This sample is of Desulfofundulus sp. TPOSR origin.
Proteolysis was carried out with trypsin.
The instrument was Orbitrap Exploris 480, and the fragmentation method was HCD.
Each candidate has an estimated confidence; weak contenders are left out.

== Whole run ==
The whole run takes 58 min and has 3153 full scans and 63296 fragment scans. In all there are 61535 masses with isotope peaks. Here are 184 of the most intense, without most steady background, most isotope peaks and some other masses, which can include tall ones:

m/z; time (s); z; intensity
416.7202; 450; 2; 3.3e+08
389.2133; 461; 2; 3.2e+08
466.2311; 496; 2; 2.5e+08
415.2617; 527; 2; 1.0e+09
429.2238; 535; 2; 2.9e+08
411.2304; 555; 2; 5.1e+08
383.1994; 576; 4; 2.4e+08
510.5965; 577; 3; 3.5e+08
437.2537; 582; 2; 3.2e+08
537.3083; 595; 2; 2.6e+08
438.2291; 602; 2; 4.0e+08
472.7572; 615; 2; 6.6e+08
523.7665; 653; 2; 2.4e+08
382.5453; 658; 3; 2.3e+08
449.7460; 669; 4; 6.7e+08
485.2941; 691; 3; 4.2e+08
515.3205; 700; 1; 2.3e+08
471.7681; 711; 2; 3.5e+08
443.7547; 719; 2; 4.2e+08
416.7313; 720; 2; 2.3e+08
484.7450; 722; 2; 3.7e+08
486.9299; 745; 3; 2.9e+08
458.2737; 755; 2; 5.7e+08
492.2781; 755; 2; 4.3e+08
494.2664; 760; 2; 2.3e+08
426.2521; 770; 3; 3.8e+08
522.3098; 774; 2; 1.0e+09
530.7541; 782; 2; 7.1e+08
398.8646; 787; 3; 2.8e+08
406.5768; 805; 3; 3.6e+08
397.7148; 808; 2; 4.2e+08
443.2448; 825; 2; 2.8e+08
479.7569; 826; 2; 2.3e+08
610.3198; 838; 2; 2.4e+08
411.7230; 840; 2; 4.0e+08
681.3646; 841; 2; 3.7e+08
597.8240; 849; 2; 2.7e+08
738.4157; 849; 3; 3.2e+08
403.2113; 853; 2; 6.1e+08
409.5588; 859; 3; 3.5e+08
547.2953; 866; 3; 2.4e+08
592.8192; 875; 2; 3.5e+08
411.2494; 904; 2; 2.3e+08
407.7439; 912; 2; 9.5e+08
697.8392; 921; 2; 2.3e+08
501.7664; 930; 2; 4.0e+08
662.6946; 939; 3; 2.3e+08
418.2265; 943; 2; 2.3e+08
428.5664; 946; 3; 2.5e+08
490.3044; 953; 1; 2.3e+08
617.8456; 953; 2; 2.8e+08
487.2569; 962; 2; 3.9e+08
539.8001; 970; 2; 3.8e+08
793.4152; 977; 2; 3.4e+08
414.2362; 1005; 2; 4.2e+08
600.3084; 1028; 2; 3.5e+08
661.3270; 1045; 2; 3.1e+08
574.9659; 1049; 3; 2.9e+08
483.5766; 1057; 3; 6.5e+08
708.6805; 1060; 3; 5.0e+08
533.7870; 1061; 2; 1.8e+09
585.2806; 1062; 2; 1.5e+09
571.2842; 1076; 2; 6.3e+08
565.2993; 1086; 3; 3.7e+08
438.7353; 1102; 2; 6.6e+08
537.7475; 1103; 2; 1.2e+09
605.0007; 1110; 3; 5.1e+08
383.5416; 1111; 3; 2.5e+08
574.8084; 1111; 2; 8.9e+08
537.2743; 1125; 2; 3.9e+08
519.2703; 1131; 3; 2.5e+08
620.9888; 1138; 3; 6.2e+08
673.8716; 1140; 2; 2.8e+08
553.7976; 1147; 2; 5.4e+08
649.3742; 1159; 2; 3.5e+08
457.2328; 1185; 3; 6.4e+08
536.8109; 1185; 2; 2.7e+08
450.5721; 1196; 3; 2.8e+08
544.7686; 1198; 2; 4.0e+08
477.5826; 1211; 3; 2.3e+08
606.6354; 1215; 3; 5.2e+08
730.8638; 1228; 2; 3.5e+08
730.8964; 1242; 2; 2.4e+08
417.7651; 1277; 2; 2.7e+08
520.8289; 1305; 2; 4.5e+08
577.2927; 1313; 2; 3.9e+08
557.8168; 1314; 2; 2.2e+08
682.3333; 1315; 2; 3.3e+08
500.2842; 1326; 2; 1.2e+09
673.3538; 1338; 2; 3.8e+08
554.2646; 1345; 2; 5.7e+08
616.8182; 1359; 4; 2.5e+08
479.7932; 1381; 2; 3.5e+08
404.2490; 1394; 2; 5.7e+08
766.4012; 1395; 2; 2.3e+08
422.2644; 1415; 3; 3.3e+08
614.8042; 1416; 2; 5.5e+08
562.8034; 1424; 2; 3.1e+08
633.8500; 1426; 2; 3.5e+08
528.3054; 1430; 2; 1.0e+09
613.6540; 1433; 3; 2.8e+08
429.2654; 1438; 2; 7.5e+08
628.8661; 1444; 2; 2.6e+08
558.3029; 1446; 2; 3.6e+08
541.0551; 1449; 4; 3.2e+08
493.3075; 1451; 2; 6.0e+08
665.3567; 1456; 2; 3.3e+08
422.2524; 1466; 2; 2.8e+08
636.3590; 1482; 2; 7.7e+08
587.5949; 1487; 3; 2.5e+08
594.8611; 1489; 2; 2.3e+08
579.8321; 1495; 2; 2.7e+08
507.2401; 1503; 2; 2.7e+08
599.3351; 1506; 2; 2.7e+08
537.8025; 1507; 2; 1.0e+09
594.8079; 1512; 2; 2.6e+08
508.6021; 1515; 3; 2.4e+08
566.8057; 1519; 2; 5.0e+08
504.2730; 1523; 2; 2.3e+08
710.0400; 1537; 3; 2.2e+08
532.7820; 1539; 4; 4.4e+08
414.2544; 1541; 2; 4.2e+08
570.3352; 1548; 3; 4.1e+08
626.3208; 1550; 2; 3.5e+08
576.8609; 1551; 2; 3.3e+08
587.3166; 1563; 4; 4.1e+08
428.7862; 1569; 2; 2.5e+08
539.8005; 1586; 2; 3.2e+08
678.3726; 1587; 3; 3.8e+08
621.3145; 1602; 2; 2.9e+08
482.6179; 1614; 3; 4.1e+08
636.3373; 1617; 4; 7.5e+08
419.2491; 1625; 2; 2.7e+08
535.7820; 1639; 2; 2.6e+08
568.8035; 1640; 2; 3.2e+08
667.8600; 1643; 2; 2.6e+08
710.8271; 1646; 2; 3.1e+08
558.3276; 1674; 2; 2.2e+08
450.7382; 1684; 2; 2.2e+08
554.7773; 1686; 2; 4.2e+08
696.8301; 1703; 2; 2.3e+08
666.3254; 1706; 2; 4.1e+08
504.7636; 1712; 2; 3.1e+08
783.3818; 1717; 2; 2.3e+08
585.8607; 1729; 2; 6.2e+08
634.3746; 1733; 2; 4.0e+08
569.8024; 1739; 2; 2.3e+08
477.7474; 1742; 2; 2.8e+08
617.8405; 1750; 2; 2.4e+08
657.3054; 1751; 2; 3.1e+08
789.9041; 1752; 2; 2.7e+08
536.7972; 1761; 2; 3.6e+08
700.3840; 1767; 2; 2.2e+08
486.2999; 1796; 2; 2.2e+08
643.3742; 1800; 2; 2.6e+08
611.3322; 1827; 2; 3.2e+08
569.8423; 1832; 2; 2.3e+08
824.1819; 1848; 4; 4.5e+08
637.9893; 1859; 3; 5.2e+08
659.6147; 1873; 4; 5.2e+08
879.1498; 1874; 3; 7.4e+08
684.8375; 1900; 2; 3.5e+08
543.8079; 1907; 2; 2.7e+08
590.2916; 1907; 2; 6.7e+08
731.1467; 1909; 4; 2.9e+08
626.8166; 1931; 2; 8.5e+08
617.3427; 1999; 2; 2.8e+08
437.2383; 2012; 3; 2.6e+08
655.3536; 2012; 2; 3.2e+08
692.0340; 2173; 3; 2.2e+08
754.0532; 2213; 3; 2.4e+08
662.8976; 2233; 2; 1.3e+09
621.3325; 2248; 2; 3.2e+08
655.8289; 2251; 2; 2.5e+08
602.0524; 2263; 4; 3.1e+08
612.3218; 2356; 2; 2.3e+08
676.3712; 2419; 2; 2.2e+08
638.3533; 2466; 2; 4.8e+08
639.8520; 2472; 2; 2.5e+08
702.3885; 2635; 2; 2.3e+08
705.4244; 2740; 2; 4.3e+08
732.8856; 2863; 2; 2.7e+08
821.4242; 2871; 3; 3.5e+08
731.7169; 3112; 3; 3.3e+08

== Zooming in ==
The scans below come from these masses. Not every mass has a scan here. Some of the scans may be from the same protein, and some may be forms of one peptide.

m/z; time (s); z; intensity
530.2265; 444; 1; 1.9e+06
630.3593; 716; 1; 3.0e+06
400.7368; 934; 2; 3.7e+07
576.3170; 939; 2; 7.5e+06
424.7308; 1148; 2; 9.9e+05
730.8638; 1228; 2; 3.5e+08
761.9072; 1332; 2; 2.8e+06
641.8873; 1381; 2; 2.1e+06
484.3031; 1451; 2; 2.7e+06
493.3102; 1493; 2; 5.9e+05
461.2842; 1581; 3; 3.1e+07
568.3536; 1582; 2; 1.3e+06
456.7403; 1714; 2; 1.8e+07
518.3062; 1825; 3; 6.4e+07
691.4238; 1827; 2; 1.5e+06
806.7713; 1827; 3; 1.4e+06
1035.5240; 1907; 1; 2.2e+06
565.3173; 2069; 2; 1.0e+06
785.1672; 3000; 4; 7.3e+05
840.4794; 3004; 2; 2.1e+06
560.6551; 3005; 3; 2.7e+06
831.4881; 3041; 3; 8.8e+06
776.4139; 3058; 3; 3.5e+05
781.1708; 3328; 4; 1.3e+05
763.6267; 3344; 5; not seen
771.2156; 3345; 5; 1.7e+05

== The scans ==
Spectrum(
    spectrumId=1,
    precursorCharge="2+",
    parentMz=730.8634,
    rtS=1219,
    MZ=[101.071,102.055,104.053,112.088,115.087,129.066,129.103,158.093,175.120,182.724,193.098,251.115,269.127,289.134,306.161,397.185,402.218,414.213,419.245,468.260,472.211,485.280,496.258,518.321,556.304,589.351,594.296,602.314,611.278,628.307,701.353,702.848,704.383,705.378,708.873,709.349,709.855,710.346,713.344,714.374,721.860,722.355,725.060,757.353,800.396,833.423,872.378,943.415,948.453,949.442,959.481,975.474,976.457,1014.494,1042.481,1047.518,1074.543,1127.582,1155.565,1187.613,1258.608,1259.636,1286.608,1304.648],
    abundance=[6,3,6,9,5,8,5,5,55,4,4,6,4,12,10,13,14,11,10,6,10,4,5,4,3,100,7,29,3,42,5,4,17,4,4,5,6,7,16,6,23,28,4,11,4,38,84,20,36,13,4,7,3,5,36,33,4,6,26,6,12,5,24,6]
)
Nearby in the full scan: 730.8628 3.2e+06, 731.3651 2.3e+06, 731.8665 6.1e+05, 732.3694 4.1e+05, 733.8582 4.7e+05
Call: unknown

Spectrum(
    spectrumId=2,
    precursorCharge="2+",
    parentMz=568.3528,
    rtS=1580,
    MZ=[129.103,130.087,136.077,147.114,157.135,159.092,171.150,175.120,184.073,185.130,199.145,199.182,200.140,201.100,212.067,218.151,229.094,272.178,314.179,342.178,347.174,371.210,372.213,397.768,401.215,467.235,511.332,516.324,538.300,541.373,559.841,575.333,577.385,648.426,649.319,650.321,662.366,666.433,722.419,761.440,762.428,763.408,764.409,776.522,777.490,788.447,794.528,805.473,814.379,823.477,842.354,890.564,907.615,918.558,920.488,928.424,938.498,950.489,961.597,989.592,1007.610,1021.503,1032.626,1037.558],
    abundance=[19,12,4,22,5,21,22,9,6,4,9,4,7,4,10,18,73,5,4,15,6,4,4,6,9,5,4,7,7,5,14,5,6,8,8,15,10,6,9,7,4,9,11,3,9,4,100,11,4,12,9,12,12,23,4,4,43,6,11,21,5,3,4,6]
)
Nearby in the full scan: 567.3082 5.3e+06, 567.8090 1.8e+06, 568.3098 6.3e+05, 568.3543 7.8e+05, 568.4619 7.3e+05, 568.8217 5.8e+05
Call: NNIPRPLLAK 99%
Peak assignments: 147.114: y1, 218.151: y2, 541.373: y5, 794.528: y7, 397.768: y7++, 907.615: y8, 511.332: y9++, 229.094: b2, 342.178: b3, 805.473: b7, 918.558: b8, 989.592: b9, 129.103: y1-H2O, 130.087: y1-NH3, 200.140: y2-H2O, 212.067: b2-NH3, 788.447: b7-NH3, 201.100: a2, 890.564: a8, 961.597: a9, 559.841: prec-NH3++, 157.135: internal LA-CO, 185.130: internal LA, 577.385: internal PRPLL, 648.426: internal PRPLLA

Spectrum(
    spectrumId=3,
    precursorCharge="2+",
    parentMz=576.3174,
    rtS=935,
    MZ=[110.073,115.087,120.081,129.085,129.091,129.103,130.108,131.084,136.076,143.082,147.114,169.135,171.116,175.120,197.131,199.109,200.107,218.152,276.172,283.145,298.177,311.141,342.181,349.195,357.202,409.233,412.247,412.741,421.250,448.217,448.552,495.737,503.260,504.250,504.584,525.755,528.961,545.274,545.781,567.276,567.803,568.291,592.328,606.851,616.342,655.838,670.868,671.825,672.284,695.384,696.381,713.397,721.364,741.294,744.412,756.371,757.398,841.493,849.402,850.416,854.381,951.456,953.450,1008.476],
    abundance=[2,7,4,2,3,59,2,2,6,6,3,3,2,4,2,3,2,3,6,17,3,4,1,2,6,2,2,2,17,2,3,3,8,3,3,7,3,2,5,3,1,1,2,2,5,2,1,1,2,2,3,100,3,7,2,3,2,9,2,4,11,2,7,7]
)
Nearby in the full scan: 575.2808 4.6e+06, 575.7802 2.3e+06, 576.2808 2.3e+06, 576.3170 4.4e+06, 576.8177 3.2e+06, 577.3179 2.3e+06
Call: YFKPIGSPSR 99%
Peak assignments: 175.120: y1, 503.260: y5, 616.342: y6, 713.397: y7, 357.202: y7++, 841.493: y8, 421.250: y8++, 311.141: b2, 342.181: y3-NH3, 695.384: y7-H2O, 412.247: y8-H2O++, 412.741: y8-NH3++, 283.145: a2, 567.803: prec-NH3++, 276.172: internal FK, 120.081: Imm-F, 136.076: Imm-Y

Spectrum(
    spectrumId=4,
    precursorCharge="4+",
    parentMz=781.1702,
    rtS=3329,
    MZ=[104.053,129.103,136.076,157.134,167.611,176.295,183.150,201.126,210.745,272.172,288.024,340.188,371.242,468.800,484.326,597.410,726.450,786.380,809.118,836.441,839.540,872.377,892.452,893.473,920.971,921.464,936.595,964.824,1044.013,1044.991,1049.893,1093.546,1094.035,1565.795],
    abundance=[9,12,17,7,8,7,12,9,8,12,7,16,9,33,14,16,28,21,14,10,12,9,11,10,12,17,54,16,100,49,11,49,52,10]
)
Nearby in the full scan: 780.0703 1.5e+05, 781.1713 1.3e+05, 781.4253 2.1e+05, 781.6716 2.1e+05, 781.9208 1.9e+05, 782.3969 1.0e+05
Call: GAERVDDD[+14.0157]AVLMREVLGMDVPLELIVPR 10%; GAERVD[+14.0157]DDAVLMREVLGMDVPLELIVPR 10%; GAERVDD[+14.0157]DAVLMREVLGMDVPLELIVPR 10%; none of these 70%
Peak assignments for the first candidate: 272.172: y2, 371.242: y3, 484.326: y4, 597.410: y5, 726.450: y6, 839.540: y7, 936.595: y8, 468.800: y8++, 872.377: b8, 786.380: b14++, 892.452: b16++, 920.971: b17++, 1044.013: b19++, 1093.546: b20++, 340.188: internal PLE, 104.053: Imm-M

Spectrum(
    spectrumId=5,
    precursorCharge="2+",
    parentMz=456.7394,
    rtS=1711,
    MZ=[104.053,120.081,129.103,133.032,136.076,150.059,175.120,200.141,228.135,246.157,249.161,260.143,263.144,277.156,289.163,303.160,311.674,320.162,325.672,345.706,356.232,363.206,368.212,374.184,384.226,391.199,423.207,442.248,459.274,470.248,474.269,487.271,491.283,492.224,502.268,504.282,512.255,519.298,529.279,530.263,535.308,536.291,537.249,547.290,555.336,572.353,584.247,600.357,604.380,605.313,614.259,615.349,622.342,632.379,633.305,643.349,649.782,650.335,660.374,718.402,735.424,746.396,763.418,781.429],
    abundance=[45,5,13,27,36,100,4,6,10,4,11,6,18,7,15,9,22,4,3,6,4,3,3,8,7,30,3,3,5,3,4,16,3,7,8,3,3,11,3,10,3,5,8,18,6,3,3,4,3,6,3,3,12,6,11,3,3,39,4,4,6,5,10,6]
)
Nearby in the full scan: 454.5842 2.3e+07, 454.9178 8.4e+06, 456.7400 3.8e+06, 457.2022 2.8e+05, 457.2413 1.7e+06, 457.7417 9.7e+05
Call: MKNLYIM 98%
Peak assignments: 150.059: y1, 263.144: y2, 781.429: y6, 260.143: b2, 374.184: b3, 487.271: b4, 650.335: b5, 325.672: b5++, 763.418: b6, 470.248: b4-NH3, 633.305: b5-NH3, 746.396: b6-NH3, 459.274: a4, 622.342: a5, 735.424: a6, 200.141: internal NL-CO, 228.135: internal NL, 249.161: internal LY-CO, 277.156: internal LY, 356.232: internal KNL, 391.199: internal NLY, 504.282: internal NLYI, 519.298: internal KNLY, 104.053: Imm-M, 136.076: Imm-Y

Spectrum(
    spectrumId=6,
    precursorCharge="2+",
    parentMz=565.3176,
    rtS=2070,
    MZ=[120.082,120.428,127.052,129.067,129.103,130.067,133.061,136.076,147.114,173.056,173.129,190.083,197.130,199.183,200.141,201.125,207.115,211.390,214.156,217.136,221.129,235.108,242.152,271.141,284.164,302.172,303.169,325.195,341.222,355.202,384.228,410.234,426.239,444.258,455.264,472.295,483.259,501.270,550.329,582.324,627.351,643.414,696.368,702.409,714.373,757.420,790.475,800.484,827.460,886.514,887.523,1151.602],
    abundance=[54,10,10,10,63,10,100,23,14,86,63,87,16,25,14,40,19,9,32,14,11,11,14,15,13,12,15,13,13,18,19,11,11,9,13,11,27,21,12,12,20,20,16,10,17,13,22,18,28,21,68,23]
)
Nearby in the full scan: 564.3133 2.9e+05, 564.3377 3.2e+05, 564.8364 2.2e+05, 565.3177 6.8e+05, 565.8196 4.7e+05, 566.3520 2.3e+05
Call: SLTAAGVNLLGN 99%
Peak assignments: 133.061: y1, 190.083: y2, 303.169: y3, 757.420: y8, 201.125: b2, 302.172: b3, 501.270: b6, 714.373: b8, 827.460: b9, 173.056: y2-NH3, 284.164: b3-H2O, 355.202: b4-H2O, 426.239: b5-H2O, 483.259: b6-H2O, 582.324: b7-H2O, 696.368: b8-H2O, 173.129: a2, 129.067: internal AG, 271.141: internal GVN, 341.222: internal NLL, 384.228: internal GVNL

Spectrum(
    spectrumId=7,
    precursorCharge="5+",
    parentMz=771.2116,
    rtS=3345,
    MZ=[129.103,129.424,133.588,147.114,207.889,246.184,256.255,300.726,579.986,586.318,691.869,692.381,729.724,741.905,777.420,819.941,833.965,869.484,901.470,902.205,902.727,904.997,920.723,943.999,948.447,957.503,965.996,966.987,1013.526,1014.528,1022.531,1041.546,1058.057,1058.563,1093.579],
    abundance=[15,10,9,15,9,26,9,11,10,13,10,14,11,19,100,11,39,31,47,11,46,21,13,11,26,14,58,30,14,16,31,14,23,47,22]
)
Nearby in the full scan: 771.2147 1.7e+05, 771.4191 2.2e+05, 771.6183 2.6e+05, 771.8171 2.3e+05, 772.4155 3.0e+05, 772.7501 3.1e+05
Call: TADKAVILGGDRADVALAALETSTSVLILTGGLYPDVK + a calcium ion in place of two protons (+37.947 Da) (site open) 40%; none of these 60%
Peak assignments: 147.114: y1, 246.184: y2, 901.470: y17++, 965.996: y18++, 1022.531: y19++, 1058.057: y20++, 1093.579: y21++, 586.318: b6, 1041.546: b11, 692.381: b14++, 741.905: b15++, 777.420: b16++, 833.965: b17++, 869.484: b18++, 579.986: b18+++, 904.997: b19++, 129.103: y1-H2O, 1013.526: y19-H2O++, 1058.563: y20++ M+1

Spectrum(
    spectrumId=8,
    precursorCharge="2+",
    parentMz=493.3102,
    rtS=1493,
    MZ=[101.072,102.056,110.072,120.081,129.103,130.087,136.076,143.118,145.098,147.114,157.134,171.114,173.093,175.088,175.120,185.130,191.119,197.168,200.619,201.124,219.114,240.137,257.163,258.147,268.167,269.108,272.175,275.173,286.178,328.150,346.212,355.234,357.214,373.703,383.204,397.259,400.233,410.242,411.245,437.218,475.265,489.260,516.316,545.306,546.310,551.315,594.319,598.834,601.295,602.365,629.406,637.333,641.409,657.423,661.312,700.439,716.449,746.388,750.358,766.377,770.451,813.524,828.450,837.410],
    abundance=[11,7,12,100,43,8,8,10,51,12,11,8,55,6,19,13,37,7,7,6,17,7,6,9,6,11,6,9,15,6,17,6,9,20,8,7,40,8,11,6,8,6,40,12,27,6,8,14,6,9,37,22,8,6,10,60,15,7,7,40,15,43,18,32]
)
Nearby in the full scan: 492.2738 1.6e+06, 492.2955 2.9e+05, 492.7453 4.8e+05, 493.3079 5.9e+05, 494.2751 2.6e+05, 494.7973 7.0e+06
Call: TALALGLAQK 99%
Peak assignments: 147.114: y1, 275.173: y2, 346.212: y3, 516.316: y5, 629.406: y6, 700.439: y7, 813.524: y8, 173.093: b2, 286.178: b3, 357.214: b4, 129.103: y1-H2O, 130.087: y1-NH3, 257.163: y2-H2O, 258.147: y2-NH3, 268.167: b3-H2O, 145.098: a2, 355.234: internal LALG, 101.072: Imm-Q

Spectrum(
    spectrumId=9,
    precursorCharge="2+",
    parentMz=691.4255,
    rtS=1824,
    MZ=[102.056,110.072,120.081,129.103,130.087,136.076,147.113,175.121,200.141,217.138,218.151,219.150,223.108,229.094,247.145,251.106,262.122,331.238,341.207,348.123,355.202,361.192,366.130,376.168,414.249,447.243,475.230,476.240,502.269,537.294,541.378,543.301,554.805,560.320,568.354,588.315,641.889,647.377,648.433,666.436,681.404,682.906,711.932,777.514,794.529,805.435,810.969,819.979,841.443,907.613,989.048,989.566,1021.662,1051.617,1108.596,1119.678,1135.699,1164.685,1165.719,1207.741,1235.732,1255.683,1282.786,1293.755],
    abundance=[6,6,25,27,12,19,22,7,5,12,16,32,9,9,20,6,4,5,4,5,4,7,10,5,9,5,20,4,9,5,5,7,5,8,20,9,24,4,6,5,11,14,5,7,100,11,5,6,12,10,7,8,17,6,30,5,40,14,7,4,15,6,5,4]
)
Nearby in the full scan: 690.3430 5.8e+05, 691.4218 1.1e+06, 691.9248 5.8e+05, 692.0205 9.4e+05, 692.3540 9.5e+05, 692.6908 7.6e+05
Compared with scan 2, the neutral mass is about 246.15 Da heavier. Shared peaks include that scan's y1, y2, y5, y7 and y8. Moved by the same mass: that scan's b2 to 475.230 (b4 here), b3 to 588.315 (b5 here), b7 to 1051.617 (b9 here), b8 to 1164.685 (b10 here), b9 to 1235.732 (b11 here).
Call: VFNNIPRPLLAK 99%
Peak assignments: 147.113: y1, 218.151: y2, 331.238: y3, 541.378: y5, 794.529: y7, 907.613: y8, 1021.662: y9, 1135.699: y10, 568.354: y10++, 1282.786: y11, 641.889: y11++, 247.145: b2, 361.192: b3, 475.230: b4, 588.315: b5, 1051.617: b9, 1164.685: b10, 1235.732: b11, 129.103: y1-H2O, 130.087: y1-NH3, 200.141: y2-H2O, 777.514: y7-NH3, 219.150: a2, 560.320: a5, 1207.741: a11, 682.906: prec-NH3++, 229.094: internal NN, 262.122: internal FN, 120.081: Imm-F

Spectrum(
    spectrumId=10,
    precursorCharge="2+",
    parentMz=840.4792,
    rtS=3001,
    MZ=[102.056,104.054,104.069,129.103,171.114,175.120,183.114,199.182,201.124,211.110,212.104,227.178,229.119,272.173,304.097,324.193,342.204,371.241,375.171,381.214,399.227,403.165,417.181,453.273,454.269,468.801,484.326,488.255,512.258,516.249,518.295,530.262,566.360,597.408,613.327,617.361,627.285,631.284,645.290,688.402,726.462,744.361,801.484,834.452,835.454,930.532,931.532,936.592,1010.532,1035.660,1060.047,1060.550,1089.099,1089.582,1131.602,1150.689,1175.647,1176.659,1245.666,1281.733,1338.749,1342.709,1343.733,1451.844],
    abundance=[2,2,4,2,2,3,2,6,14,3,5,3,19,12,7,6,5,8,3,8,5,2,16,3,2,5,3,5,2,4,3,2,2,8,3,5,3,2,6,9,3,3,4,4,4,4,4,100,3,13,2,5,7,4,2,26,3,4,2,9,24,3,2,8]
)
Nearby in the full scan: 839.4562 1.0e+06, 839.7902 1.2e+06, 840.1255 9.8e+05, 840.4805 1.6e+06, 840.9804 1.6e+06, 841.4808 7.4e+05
Call: EVLGMDVPLELIVPR 99%
Peak assignments: 175.120: y1, 272.173: y2, 371.241: y3, 484.326: y4, 597.408: y5, 726.462: y6, 936.592: y8, 468.801: y8++, 1035.660: y9, 1150.689: y10, 1281.733: y11, 1338.749: y12, 1451.844: y13, 229.119: b2, 342.204: b3, 399.227: b4, 530.262: b5, 645.290: b6, 744.361: b7, 211.110: b2-H2O, 324.193: b3-H2O, 381.214: b4-H2O, 512.258: b5-H2O, 627.285: b6-H2O, 102.056: a1, 201.124: a2, 171.114: internal LG, 304.097: internal GMD, 403.165: internal GMDV, 417.181: internal LGMD, 453.273: internal PLEL, 566.360: internal PLELI, 104.054: Imm-M
Further peaks fit a co-eluting peptide: LLDPPLHEFLPNAEELAVEITR (3+, m/z 839.45): 227.178: b2, 518.295: y4, 617.361: y5, 688.402: y6, 801.484: y7, 930.532: y8, 1175.647: b10

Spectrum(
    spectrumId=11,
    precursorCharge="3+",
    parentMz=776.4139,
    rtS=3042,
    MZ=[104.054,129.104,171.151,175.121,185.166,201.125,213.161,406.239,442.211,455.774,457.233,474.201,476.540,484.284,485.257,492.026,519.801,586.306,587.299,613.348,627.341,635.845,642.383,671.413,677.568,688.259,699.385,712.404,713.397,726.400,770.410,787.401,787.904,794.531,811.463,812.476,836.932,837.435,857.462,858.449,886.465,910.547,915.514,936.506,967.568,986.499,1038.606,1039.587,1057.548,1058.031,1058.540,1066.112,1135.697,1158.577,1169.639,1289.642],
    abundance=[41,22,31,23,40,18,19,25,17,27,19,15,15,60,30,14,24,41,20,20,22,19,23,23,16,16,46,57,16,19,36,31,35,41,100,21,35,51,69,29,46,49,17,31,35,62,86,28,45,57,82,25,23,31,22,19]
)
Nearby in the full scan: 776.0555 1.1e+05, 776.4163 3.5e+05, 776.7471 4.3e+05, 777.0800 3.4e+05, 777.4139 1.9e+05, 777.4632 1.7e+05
Call: no confident match

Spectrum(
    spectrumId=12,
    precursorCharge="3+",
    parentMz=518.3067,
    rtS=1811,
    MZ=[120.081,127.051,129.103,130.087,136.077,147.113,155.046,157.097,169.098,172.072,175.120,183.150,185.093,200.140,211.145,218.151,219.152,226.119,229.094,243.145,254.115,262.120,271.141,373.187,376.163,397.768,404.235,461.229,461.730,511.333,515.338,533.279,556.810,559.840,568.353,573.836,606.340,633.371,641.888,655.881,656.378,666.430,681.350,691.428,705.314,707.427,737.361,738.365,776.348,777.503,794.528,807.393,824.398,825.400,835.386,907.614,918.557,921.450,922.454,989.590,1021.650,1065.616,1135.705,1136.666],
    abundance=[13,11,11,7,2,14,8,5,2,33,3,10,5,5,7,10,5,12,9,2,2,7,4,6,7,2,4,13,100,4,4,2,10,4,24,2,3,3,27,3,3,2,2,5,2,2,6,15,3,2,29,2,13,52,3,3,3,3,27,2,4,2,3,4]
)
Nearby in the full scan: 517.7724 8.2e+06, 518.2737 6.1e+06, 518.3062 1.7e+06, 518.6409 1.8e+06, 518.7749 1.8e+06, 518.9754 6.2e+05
Compared with scan 9, the neutral mass is about 171.06 Da heavier. The two peak together, so the shorter may have broken off the longer in the ion source. Shared peaks include that scan's y1, y2, y7, y8, y9, y10, y10++ and y11++.
Call: GNVFNNIPRPLLAK 99%
Peak assignments: 147.113: y1, 218.151: y2, 794.528: y7, 397.768: y7++, 907.614: y8, 1021.650: y9, 511.333: y9++, 1135.705: y10, 568.353: y10++, 641.888: y11++, 691.428: y12++, 172.072: b2, 271.141: b3, 129.103: y1-H2O, 130.087: y1-NH3, 200.140: y2-H2O, 777.503: y7-NH3, 559.840: y10-NH3++, 633.371: y11-NH3++, 155.046: b2-NH3, 254.115: b3-NH3, 243.145: a3, 376.163: internal FNN, 120.081: Imm-F

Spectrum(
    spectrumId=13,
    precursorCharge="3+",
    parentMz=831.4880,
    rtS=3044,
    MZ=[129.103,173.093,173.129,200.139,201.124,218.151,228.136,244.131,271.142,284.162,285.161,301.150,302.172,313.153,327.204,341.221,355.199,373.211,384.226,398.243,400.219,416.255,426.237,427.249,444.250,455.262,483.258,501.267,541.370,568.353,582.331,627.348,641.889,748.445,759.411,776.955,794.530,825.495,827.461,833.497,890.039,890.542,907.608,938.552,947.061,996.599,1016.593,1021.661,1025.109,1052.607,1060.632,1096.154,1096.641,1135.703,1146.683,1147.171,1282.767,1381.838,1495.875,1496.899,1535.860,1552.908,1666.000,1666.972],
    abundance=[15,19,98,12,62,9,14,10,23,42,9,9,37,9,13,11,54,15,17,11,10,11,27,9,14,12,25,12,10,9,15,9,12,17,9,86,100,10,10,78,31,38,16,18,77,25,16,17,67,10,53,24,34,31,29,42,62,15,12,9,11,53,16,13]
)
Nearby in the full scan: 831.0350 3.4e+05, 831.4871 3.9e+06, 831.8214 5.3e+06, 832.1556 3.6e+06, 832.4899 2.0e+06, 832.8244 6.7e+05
Compared with scan 12, the neutral mass is about 939.54 Da heavier. The peaks in common include scan 12's y2, y7, y8, y9, y10, y10++ and y11++.
Call: SLTAAGVNLLGNVFNNIPRPLLAK 99%
Peak assignments: 218.151: y2, 541.370: y5, 794.530: y7, 907.608: y8, 1021.661: y9, 1135.703: y10, 568.353: y10++, 1282.767: y11, 641.889: y11++, 1381.838: y12, 1495.875: y13, 748.445: y13++, 1552.908: y14, 776.955: y14++, 1666.000: y15, 833.497: y15++, 890.039: y16++, 947.061: y17++, 996.599: y18++, 1025.109: y19++, 1060.632: y20++, 1096.154: y21++, 1146.683: y22++, 201.124: b2, 302.172: b3, 373.211: b4, 444.250: b5, 501.267: b6, 827.461: b9, 129.103: y1-H2O, 200.139: y2-H2O, 1535.860: y14-NH3, 938.552: y17-NH3++, 1016.593: y19-NH3++, 284.162: b3-H2O, 355.199: b4-H2O, 426.237: b5-H2O, 483.258: b6-H2O, 582.331: b7-H2O, 173.129: a2, 416.255: a5, 825.495: prec-H2O+++, 173.093: internal TA, 228.136: internal NL, 244.131: internal TAA, 271.142: internal GVN, 301.150: internal TAAG, 327.204: internal VNL, 341.221: internal NLL, 384.226: internal GVNL, 398.243: internal NLLG, 890.542: y16++ M+1

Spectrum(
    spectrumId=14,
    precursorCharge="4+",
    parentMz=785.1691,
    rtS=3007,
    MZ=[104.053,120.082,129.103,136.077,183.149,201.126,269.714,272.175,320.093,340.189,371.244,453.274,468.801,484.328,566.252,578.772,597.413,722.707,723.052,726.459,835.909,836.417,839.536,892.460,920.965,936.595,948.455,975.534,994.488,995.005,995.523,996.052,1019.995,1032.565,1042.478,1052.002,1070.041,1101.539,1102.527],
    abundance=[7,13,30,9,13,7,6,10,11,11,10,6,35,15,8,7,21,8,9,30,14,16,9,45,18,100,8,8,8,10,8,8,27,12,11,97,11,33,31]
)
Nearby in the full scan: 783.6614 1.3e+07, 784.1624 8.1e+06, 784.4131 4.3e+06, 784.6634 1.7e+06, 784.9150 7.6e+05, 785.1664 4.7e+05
Call: GAERVDDD[+14.0157]AVLMREVLGM[+15.9949]DVPLELIVPR 10%; GAERVD[+14.0157]DDAVLMREVLGM[+15.9949]DVPLELIVPR 10%; GAERVDD[+14.0157]DAVLMREVLGM[+15.9949]DVPLELIVPR 10%; none of these 70%
Peak assignments for the first candidate: 272.175: y2, 371.244: y3, 484.328: y4, 597.413: y5, 726.459: y6, 839.536: y7, 936.595: y8, 468.801: y8++, 1042.478: b10, 835.909: b15++, 892.460: b16++, 920.965: b17++, 994.488: b18++, 1052.002: b19++, 1101.539: b20++, 320.093: internal GM[+15.9949]D, 340.189: internal PLE, 453.274: internal PLEL, 104.053: Imm-M, 836.417: b15++ M+1

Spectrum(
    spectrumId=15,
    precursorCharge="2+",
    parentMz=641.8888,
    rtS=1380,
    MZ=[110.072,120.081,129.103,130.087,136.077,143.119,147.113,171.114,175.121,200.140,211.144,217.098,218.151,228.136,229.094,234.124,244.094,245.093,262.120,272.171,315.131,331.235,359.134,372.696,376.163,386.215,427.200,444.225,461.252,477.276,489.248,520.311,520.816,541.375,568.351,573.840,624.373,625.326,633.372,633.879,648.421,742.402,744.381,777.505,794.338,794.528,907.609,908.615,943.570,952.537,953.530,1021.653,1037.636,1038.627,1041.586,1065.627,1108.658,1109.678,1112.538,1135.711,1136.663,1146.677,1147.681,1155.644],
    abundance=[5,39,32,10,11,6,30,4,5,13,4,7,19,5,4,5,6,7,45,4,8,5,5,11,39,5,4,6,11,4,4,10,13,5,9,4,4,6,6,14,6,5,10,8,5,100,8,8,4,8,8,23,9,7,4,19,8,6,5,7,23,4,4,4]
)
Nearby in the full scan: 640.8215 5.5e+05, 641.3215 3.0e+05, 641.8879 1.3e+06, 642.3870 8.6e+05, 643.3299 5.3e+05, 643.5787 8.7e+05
Compared with scan 9, the neutral mass is about 99.07 Da lighter. The peaks in common include scan 9's y1, y2, y3, y5, y7, y8, y9 and y10++. Shifted by that mass: scan 9's b3 to 262.120 (b2 here), b4 to 376.163 (b3 here), b5 to 489.248 (b4 here), b9 to 952.537 (b8 here), b10 to 1065.627 (b9 here).
Call: FNNIPRPLLAK 99%
Peak assignments: 147.113: y1, 218.151: y2, 331.235: y3, 541.375: y5, 794.528: y7, 907.609: y8, 1021.653: y9, 568.351: y10++, 262.120: b2, 376.163: b3, 489.248: b4, 742.402: b6, 952.537: b8, 1065.627: b9, 1136.663: b10, 129.103: y1-H2O, 130.087: y1-NH3, 200.140: y2-H2O, 777.505: y7-NH3, 245.093: b2-NH3, 359.134: b3-NH3, 234.124: a2, 461.252: a4, 1037.636: a9, 633.372: prec-NH3++, 211.144: internal IP, 228.136: internal NI, 229.094: internal NN, 648.421: internal PRPLLA, 120.081: Imm-F, 908.615: y8 M+1

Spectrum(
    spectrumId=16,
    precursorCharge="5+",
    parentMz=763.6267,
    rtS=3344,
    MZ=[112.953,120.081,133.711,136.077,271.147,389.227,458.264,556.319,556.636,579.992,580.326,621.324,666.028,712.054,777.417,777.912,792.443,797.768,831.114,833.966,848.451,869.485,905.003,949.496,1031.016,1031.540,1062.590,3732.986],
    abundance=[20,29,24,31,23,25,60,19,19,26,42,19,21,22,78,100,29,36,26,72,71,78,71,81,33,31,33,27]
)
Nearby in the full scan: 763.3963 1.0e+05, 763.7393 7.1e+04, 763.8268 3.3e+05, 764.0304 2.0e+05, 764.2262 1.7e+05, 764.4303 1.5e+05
Call: TADKAVILGGDRADVALAALETSTSVLILTGGLYPDVK 60%; none of these 40%
Peak assignments: 458.264: y4, 621.324: y5, 848.451: y8, 949.496: y9, 1062.590: y10, 777.417: b16++, 833.966: b17++, 556.319: b17+++, 869.485: b18++, 579.992: b18+++, 905.003: b19++, 136.077: Imm-Y, 580.326: b18+++ M+1, 777.912: b16++ M+1

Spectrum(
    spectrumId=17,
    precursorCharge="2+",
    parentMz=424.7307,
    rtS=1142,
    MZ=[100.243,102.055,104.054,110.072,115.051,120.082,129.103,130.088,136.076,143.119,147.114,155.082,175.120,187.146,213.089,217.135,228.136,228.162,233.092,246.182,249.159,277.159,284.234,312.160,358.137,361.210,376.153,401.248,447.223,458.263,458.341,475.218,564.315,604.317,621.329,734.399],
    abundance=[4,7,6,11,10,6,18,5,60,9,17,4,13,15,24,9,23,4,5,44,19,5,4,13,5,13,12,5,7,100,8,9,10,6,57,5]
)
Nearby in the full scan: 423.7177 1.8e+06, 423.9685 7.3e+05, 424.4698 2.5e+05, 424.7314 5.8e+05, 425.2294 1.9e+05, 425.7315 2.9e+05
Call: GGLYPDVK 99%
Peak assignments: 147.114: y1, 246.182: y2, 361.210: y3, 458.263: y4, 621.329: y5, 115.051: b2, 228.136: b3, 129.103: y1-H2O, 130.088: y1-NH3, 213.089: internal PD, 249.159: internal LY-CO, 277.159: internal LY, 312.160: internal PDV, 376.153: internal YPD, 475.218: internal YPDV, 136.076: Imm-Y

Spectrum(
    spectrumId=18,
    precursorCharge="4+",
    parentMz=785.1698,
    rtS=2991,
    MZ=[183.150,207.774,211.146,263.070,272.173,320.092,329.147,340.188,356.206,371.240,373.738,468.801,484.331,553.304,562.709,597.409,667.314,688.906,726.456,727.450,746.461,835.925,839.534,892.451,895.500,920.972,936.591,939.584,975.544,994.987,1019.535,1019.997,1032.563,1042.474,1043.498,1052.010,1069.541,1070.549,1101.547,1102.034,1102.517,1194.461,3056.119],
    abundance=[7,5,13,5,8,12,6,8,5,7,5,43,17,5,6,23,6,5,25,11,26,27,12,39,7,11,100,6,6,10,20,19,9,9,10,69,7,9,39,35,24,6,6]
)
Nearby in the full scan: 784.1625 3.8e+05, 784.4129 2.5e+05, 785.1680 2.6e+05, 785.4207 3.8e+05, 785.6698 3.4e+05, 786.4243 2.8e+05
Call: GAERVDDD[+14.0157]AVLMREVLGM[+15.9949]DVPLELIVPR 10%; GAERVD[+14.0157]DDAVLMREVLGM[+15.9949]DVPLELIVPR 10%; GAERVDD[+14.0157]DAVLMREVLGM[+15.9949]DVPLELIVPR 10%; none of these 70%
Peak assignments for the first candidate: 272.173: y2, 371.240: y3, 484.331: y4, 597.409: y5, 726.456: y6, 839.534: y7, 936.591: y8, 468.801: y8++, 1042.474: b10, 835.925: b15++, 892.451: b16++, 920.972: b17++, 1052.010: b19++, 1101.547: b20++, 1043.498: b19-NH3++, 183.150: internal PL-CO, 211.146: internal PL, 263.070: internal M[+15.9949]D, 320.092: internal GM[+15.9949]D, 340.188: internal PLE

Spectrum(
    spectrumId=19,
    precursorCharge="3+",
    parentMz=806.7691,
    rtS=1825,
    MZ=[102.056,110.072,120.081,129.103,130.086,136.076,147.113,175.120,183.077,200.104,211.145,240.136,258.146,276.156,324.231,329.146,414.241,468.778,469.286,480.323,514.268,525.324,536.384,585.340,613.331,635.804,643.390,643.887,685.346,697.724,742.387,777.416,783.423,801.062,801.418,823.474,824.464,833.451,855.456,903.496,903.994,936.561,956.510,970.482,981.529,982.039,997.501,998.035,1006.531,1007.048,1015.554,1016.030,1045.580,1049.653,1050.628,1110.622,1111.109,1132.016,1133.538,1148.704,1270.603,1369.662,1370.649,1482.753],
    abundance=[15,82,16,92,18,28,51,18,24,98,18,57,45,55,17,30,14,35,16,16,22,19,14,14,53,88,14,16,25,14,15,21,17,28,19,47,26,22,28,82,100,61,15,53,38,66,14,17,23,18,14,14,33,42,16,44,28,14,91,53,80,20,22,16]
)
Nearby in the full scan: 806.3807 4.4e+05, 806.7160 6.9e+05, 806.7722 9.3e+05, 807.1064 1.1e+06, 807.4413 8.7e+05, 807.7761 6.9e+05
Call: AQEKGVPLILVHYDTYTTIEK 99%
Peak assignments: 147.113: y1, 276.156: y2, 855.456: y7, 970.482: y8, 1133.538: y9, 1270.603: y10, 635.804: y10++, 1369.662: y11, 685.346: y11++, 1482.753: y12, 903.496: y15++, 981.529: y17++, 1045.580: y18++, 200.104: b2, 329.146: b3, 514.268: b5, 613.331: b6, 823.474: b8, 936.561: b9, 468.778: b9++, 1049.653: b10, 525.324: b10++, 1148.704: b11, 643.390: b12++, 129.103: y1-H2O, 130.086: y1-NH3, 258.146: y2-H2O, 183.077: b2-NH3, 956.510: b17-NH3++, 1006.531: b18-H2O++, 585.340: a6, 211.145: internal PL, 324.231: internal PLI, 536.384: internal PLILV, 102.056: Imm-E, 110.072: Imm-H, 136.076: Imm-Y, 643.887: b12++ M+1, 903.994: y15++ M+1, 982.039: y17++ M+1

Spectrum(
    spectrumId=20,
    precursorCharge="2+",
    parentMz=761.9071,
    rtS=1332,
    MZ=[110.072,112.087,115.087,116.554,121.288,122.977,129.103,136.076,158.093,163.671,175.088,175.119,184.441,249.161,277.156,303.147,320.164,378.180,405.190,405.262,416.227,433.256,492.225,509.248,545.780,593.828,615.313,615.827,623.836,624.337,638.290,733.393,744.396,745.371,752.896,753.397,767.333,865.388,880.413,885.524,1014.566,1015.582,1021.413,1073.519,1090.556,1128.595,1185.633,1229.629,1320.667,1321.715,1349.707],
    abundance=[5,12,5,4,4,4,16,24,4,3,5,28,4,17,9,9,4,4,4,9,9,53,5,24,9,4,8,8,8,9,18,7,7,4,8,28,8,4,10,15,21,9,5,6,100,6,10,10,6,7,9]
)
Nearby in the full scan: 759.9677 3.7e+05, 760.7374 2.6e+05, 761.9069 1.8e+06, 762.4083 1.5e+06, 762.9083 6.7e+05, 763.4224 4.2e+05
Call: IYRPILEENGYR 99%
Peak assignments: 175.119: y1, 509.248: y4, 638.290: y5, 767.333: y6, 880.413: y7, 1090.556: y9, 545.780: y9++, 623.836: y10++, 277.156: b2, 433.256: b3, 885.524: b7, 1014.566: b8, 1128.595: b9, 1185.633: b10, 158.093: y1-NH3, 378.180: y3-NH3, 492.225: y4-NH3, 1073.519: y9-NH3, 1229.629: y10-NH3, 615.313: y10-NH3++, 416.227: b3-NH3, 249.161: a2, 405.262: a3, 752.896: prec-H2O++, 753.397: prec-NH3++, 112.087: Imm-R-NH3, 136.076: Imm-Y, 624.337: y10++ M+1

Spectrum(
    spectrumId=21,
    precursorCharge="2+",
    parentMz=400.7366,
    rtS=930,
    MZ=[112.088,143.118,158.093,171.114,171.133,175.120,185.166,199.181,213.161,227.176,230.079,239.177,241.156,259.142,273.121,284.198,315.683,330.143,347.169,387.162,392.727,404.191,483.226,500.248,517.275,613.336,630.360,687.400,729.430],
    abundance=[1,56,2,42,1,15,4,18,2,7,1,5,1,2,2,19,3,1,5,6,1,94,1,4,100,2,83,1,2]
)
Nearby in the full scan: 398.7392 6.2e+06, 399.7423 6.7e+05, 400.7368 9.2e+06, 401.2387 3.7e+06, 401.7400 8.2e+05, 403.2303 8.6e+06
Call: AVILGGDR 99%
Peak assignments: 175.120: y1, 347.169: y3, 404.191: y4, 517.275: y5, 259.142: y5++, 630.360: y6, 315.683: y6++, 729.430: y7, 171.114: b2, 284.198: b3, 158.093: y1-NH3, 273.121: y2-NH3, 330.143: y3-NH3, 387.162: y4-NH3, 500.248: y5-NH3, 613.336: y6-NH3, 143.118: a2, 185.166: internal VI-CO, 199.181: internal IL-CO, 213.161: internal VI, 227.176: internal IL, 230.079: internal GGD, 112.088: Imm-R-NH3

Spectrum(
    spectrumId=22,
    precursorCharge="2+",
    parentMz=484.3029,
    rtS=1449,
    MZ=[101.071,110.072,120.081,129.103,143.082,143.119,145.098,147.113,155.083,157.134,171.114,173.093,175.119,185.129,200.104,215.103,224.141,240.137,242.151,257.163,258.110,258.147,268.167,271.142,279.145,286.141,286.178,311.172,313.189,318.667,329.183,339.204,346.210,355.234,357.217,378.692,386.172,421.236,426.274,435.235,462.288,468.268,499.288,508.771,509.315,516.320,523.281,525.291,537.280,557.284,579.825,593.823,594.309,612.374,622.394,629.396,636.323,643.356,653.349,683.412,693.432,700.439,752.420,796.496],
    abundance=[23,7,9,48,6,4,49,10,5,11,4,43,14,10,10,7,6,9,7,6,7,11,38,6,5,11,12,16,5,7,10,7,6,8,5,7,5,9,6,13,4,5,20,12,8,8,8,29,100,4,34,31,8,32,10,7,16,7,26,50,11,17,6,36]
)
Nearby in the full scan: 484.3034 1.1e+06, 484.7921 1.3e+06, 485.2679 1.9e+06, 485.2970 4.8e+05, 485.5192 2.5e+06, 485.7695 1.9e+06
Call: T[-18.0106]ALALGLAQK 35%; none of these 65%
Peak assignments: 147.113: y1, 346.210: y3, 516.320: y5, 629.396: y6, 700.439: y7, 155.083: b2, 268.167: b3, 339.204: b4, 509.315: b6, 622.394: b7, 693.432: b8, 129.103: y1-H2O, 257.163: y2-H2O, 258.147: y2-NH3, 329.183: y3-NH3, 499.288: y5-NH3, 612.374: y6-NH3, 683.412: y7-NH3, 796.496: y8-NH3, 242.151: internal ALG, 313.189: internal LAQ, 355.234: internal LALG, 101.071: Imm-Q

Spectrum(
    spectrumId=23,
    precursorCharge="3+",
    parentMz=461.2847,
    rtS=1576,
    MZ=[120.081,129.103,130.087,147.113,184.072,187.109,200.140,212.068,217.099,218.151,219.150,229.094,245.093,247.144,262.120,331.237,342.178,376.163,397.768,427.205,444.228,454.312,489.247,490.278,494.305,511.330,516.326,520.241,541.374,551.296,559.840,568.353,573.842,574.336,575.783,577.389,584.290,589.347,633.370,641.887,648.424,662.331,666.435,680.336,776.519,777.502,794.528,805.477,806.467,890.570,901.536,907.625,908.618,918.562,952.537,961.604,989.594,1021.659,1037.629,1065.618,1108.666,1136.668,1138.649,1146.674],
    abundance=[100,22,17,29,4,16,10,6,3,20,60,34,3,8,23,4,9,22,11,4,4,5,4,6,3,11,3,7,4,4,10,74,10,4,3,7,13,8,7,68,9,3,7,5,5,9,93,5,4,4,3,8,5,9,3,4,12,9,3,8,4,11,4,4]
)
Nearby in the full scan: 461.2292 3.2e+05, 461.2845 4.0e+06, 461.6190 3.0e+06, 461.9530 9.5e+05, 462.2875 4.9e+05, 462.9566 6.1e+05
The same neutral mass as scan 9, in a different charge state, but 4 min earlier. Shared peaks include scan 9's y2, y3, y5, y7, y8, y9, y10++ and y11++.
Call: VFNNIPRPLLAK 99%
Peak assignments: 147.113: y1, 218.151: y2, 331.237: y3, 541.374: y5, 794.528: y7, 397.768: y7++, 907.625: y8, 454.312: y8++, 1021.659: y9, 511.330: y9++, 568.353: y10++, 641.887: y11++, 247.144: b2, 129.103: y1-H2O, 130.087: y1-NH3, 200.140: y2-H2O, 777.502: y7-NH3, 559.840: y10-NH3++, 633.370: y11-NH3++, 1146.674: b10-H2O, 573.842: b10-H2O++, 574.336: b10-NH3++, 219.150: a2, 229.094: internal NN, 262.120: internal FN, 342.178: internal NNI, 376.163: internal FNN, 489.247: internal FNNI, 577.389: internal PRPLL, 648.424: internal PRPLLA, 120.081: Imm-F

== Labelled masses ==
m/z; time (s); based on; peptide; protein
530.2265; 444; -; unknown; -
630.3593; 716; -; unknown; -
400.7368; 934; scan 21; AVILGGDR; DRTGG domain-containing protein (A0A1M6EMC6)
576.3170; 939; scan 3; YFKPIGSPSR; DRTGG domain-containing protein (A0A1M6EMC6)
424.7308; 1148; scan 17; GGLYPDVK; DRTGG domain-containing protein (A0A1M6EMC6)
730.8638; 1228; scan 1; unknown; -
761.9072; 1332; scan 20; IYRPILEENGYR; DRTGG domain-containing protein (A0A1M6EMC6)
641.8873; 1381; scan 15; FNNIPRPLLAK; DRTGG domain-containing protein (A0A1M6EMC6)
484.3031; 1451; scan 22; T[-18.0106]ALALGLAQK (only a guess); DRTGG domain-containing protein (A0A1M6EMC6), if the peptide is right
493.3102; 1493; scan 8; TALALGLAQK; DRTGG domain-containing protein (A0A1M6EMC6)
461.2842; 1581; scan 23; VFNNIPRPLLAK; DRTGG domain-containing protein (A0A1M6EMC6)
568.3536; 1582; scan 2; NNIPRPLLAK; DRTGG domain-containing protein (A0A1M6EMC6)
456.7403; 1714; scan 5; MKNLYIM; DRTGG domain-containing protein (A0A1M6EMC6)
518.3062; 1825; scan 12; GNVFNNIPRPLLAK; DRTGG domain-containing protein (A0A1M6EMC6)
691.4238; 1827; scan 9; VFNNIPRPLLAK; DRTGG domain-containing protein (A0A1M6EMC6)
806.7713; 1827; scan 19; AQEKGVPLILVHYDTYTTIEK; DRTGG domain-containing protein (A0A1M6EMC6)
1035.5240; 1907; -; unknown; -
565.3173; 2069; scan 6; SLTAAGVNLLGN; DRTGG domain-containing protein (A0A1M6EMC6)
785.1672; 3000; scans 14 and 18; GAERVDDD[+14.0157]AVLMREVLGM[+15.9949]DVPLELIVPR (only a guess); DRTGG domain-containing protein (A0A1M6EMC6), if the peptide is right
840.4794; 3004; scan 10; EVLGMDVPLELIVPR; DRTGG domain-containing protein (A0A1M6EMC6)
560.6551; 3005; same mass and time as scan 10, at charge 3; EVLGMDVPLELIVPR; DRTGG domain-containing protein (A0A1M6EMC6)
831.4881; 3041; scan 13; SLTAAGVNLLGNVFNNIPRPLLAK; DRTGG domain-containing protein (A0A1M6EMC6)
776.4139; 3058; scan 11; unknown; -
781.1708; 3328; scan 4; GAERVDDD[+14.0157]AVLMREVLGMDVPLELIVPR (only a guess); DRTGG domain-containing protein (A0A1M6EMC6), if the peptide is right
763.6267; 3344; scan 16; TADKAVILGGDRADVALAALETSTSVLILTGGLYPDVK (uncertain); DRTGG domain-containing protein (A0A1M6EMC6), if the peptide is right
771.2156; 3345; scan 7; TADKAVILGGDRADVALAALETSTSVLILTGGLYPDVK and a calcium ion in place of two protons (+37.947 Da), position not fixed by the fragments (only a guess); DRTGG domain-containing protein (A0A1M6EMC6), if the peptide is right

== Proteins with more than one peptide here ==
- Scans 2, 3, 5, 6, 8, 9, 10, 12, 13, 15, 17, 19, 20, 21 and 23: 14 peptides of DRTGG domain-containing protein (SAMN02745219_01242, A0A1M6EMC6, Desulfofundulus thermosubterraneus). These scans cover residues 1-7, 15-24, 34-43, 57-71, 154-177, 181-192, 254-261, 280-287 and 292-312 of its 349 residues. Scans 4, 7, 14, 16, 18 and 22 may belong here too.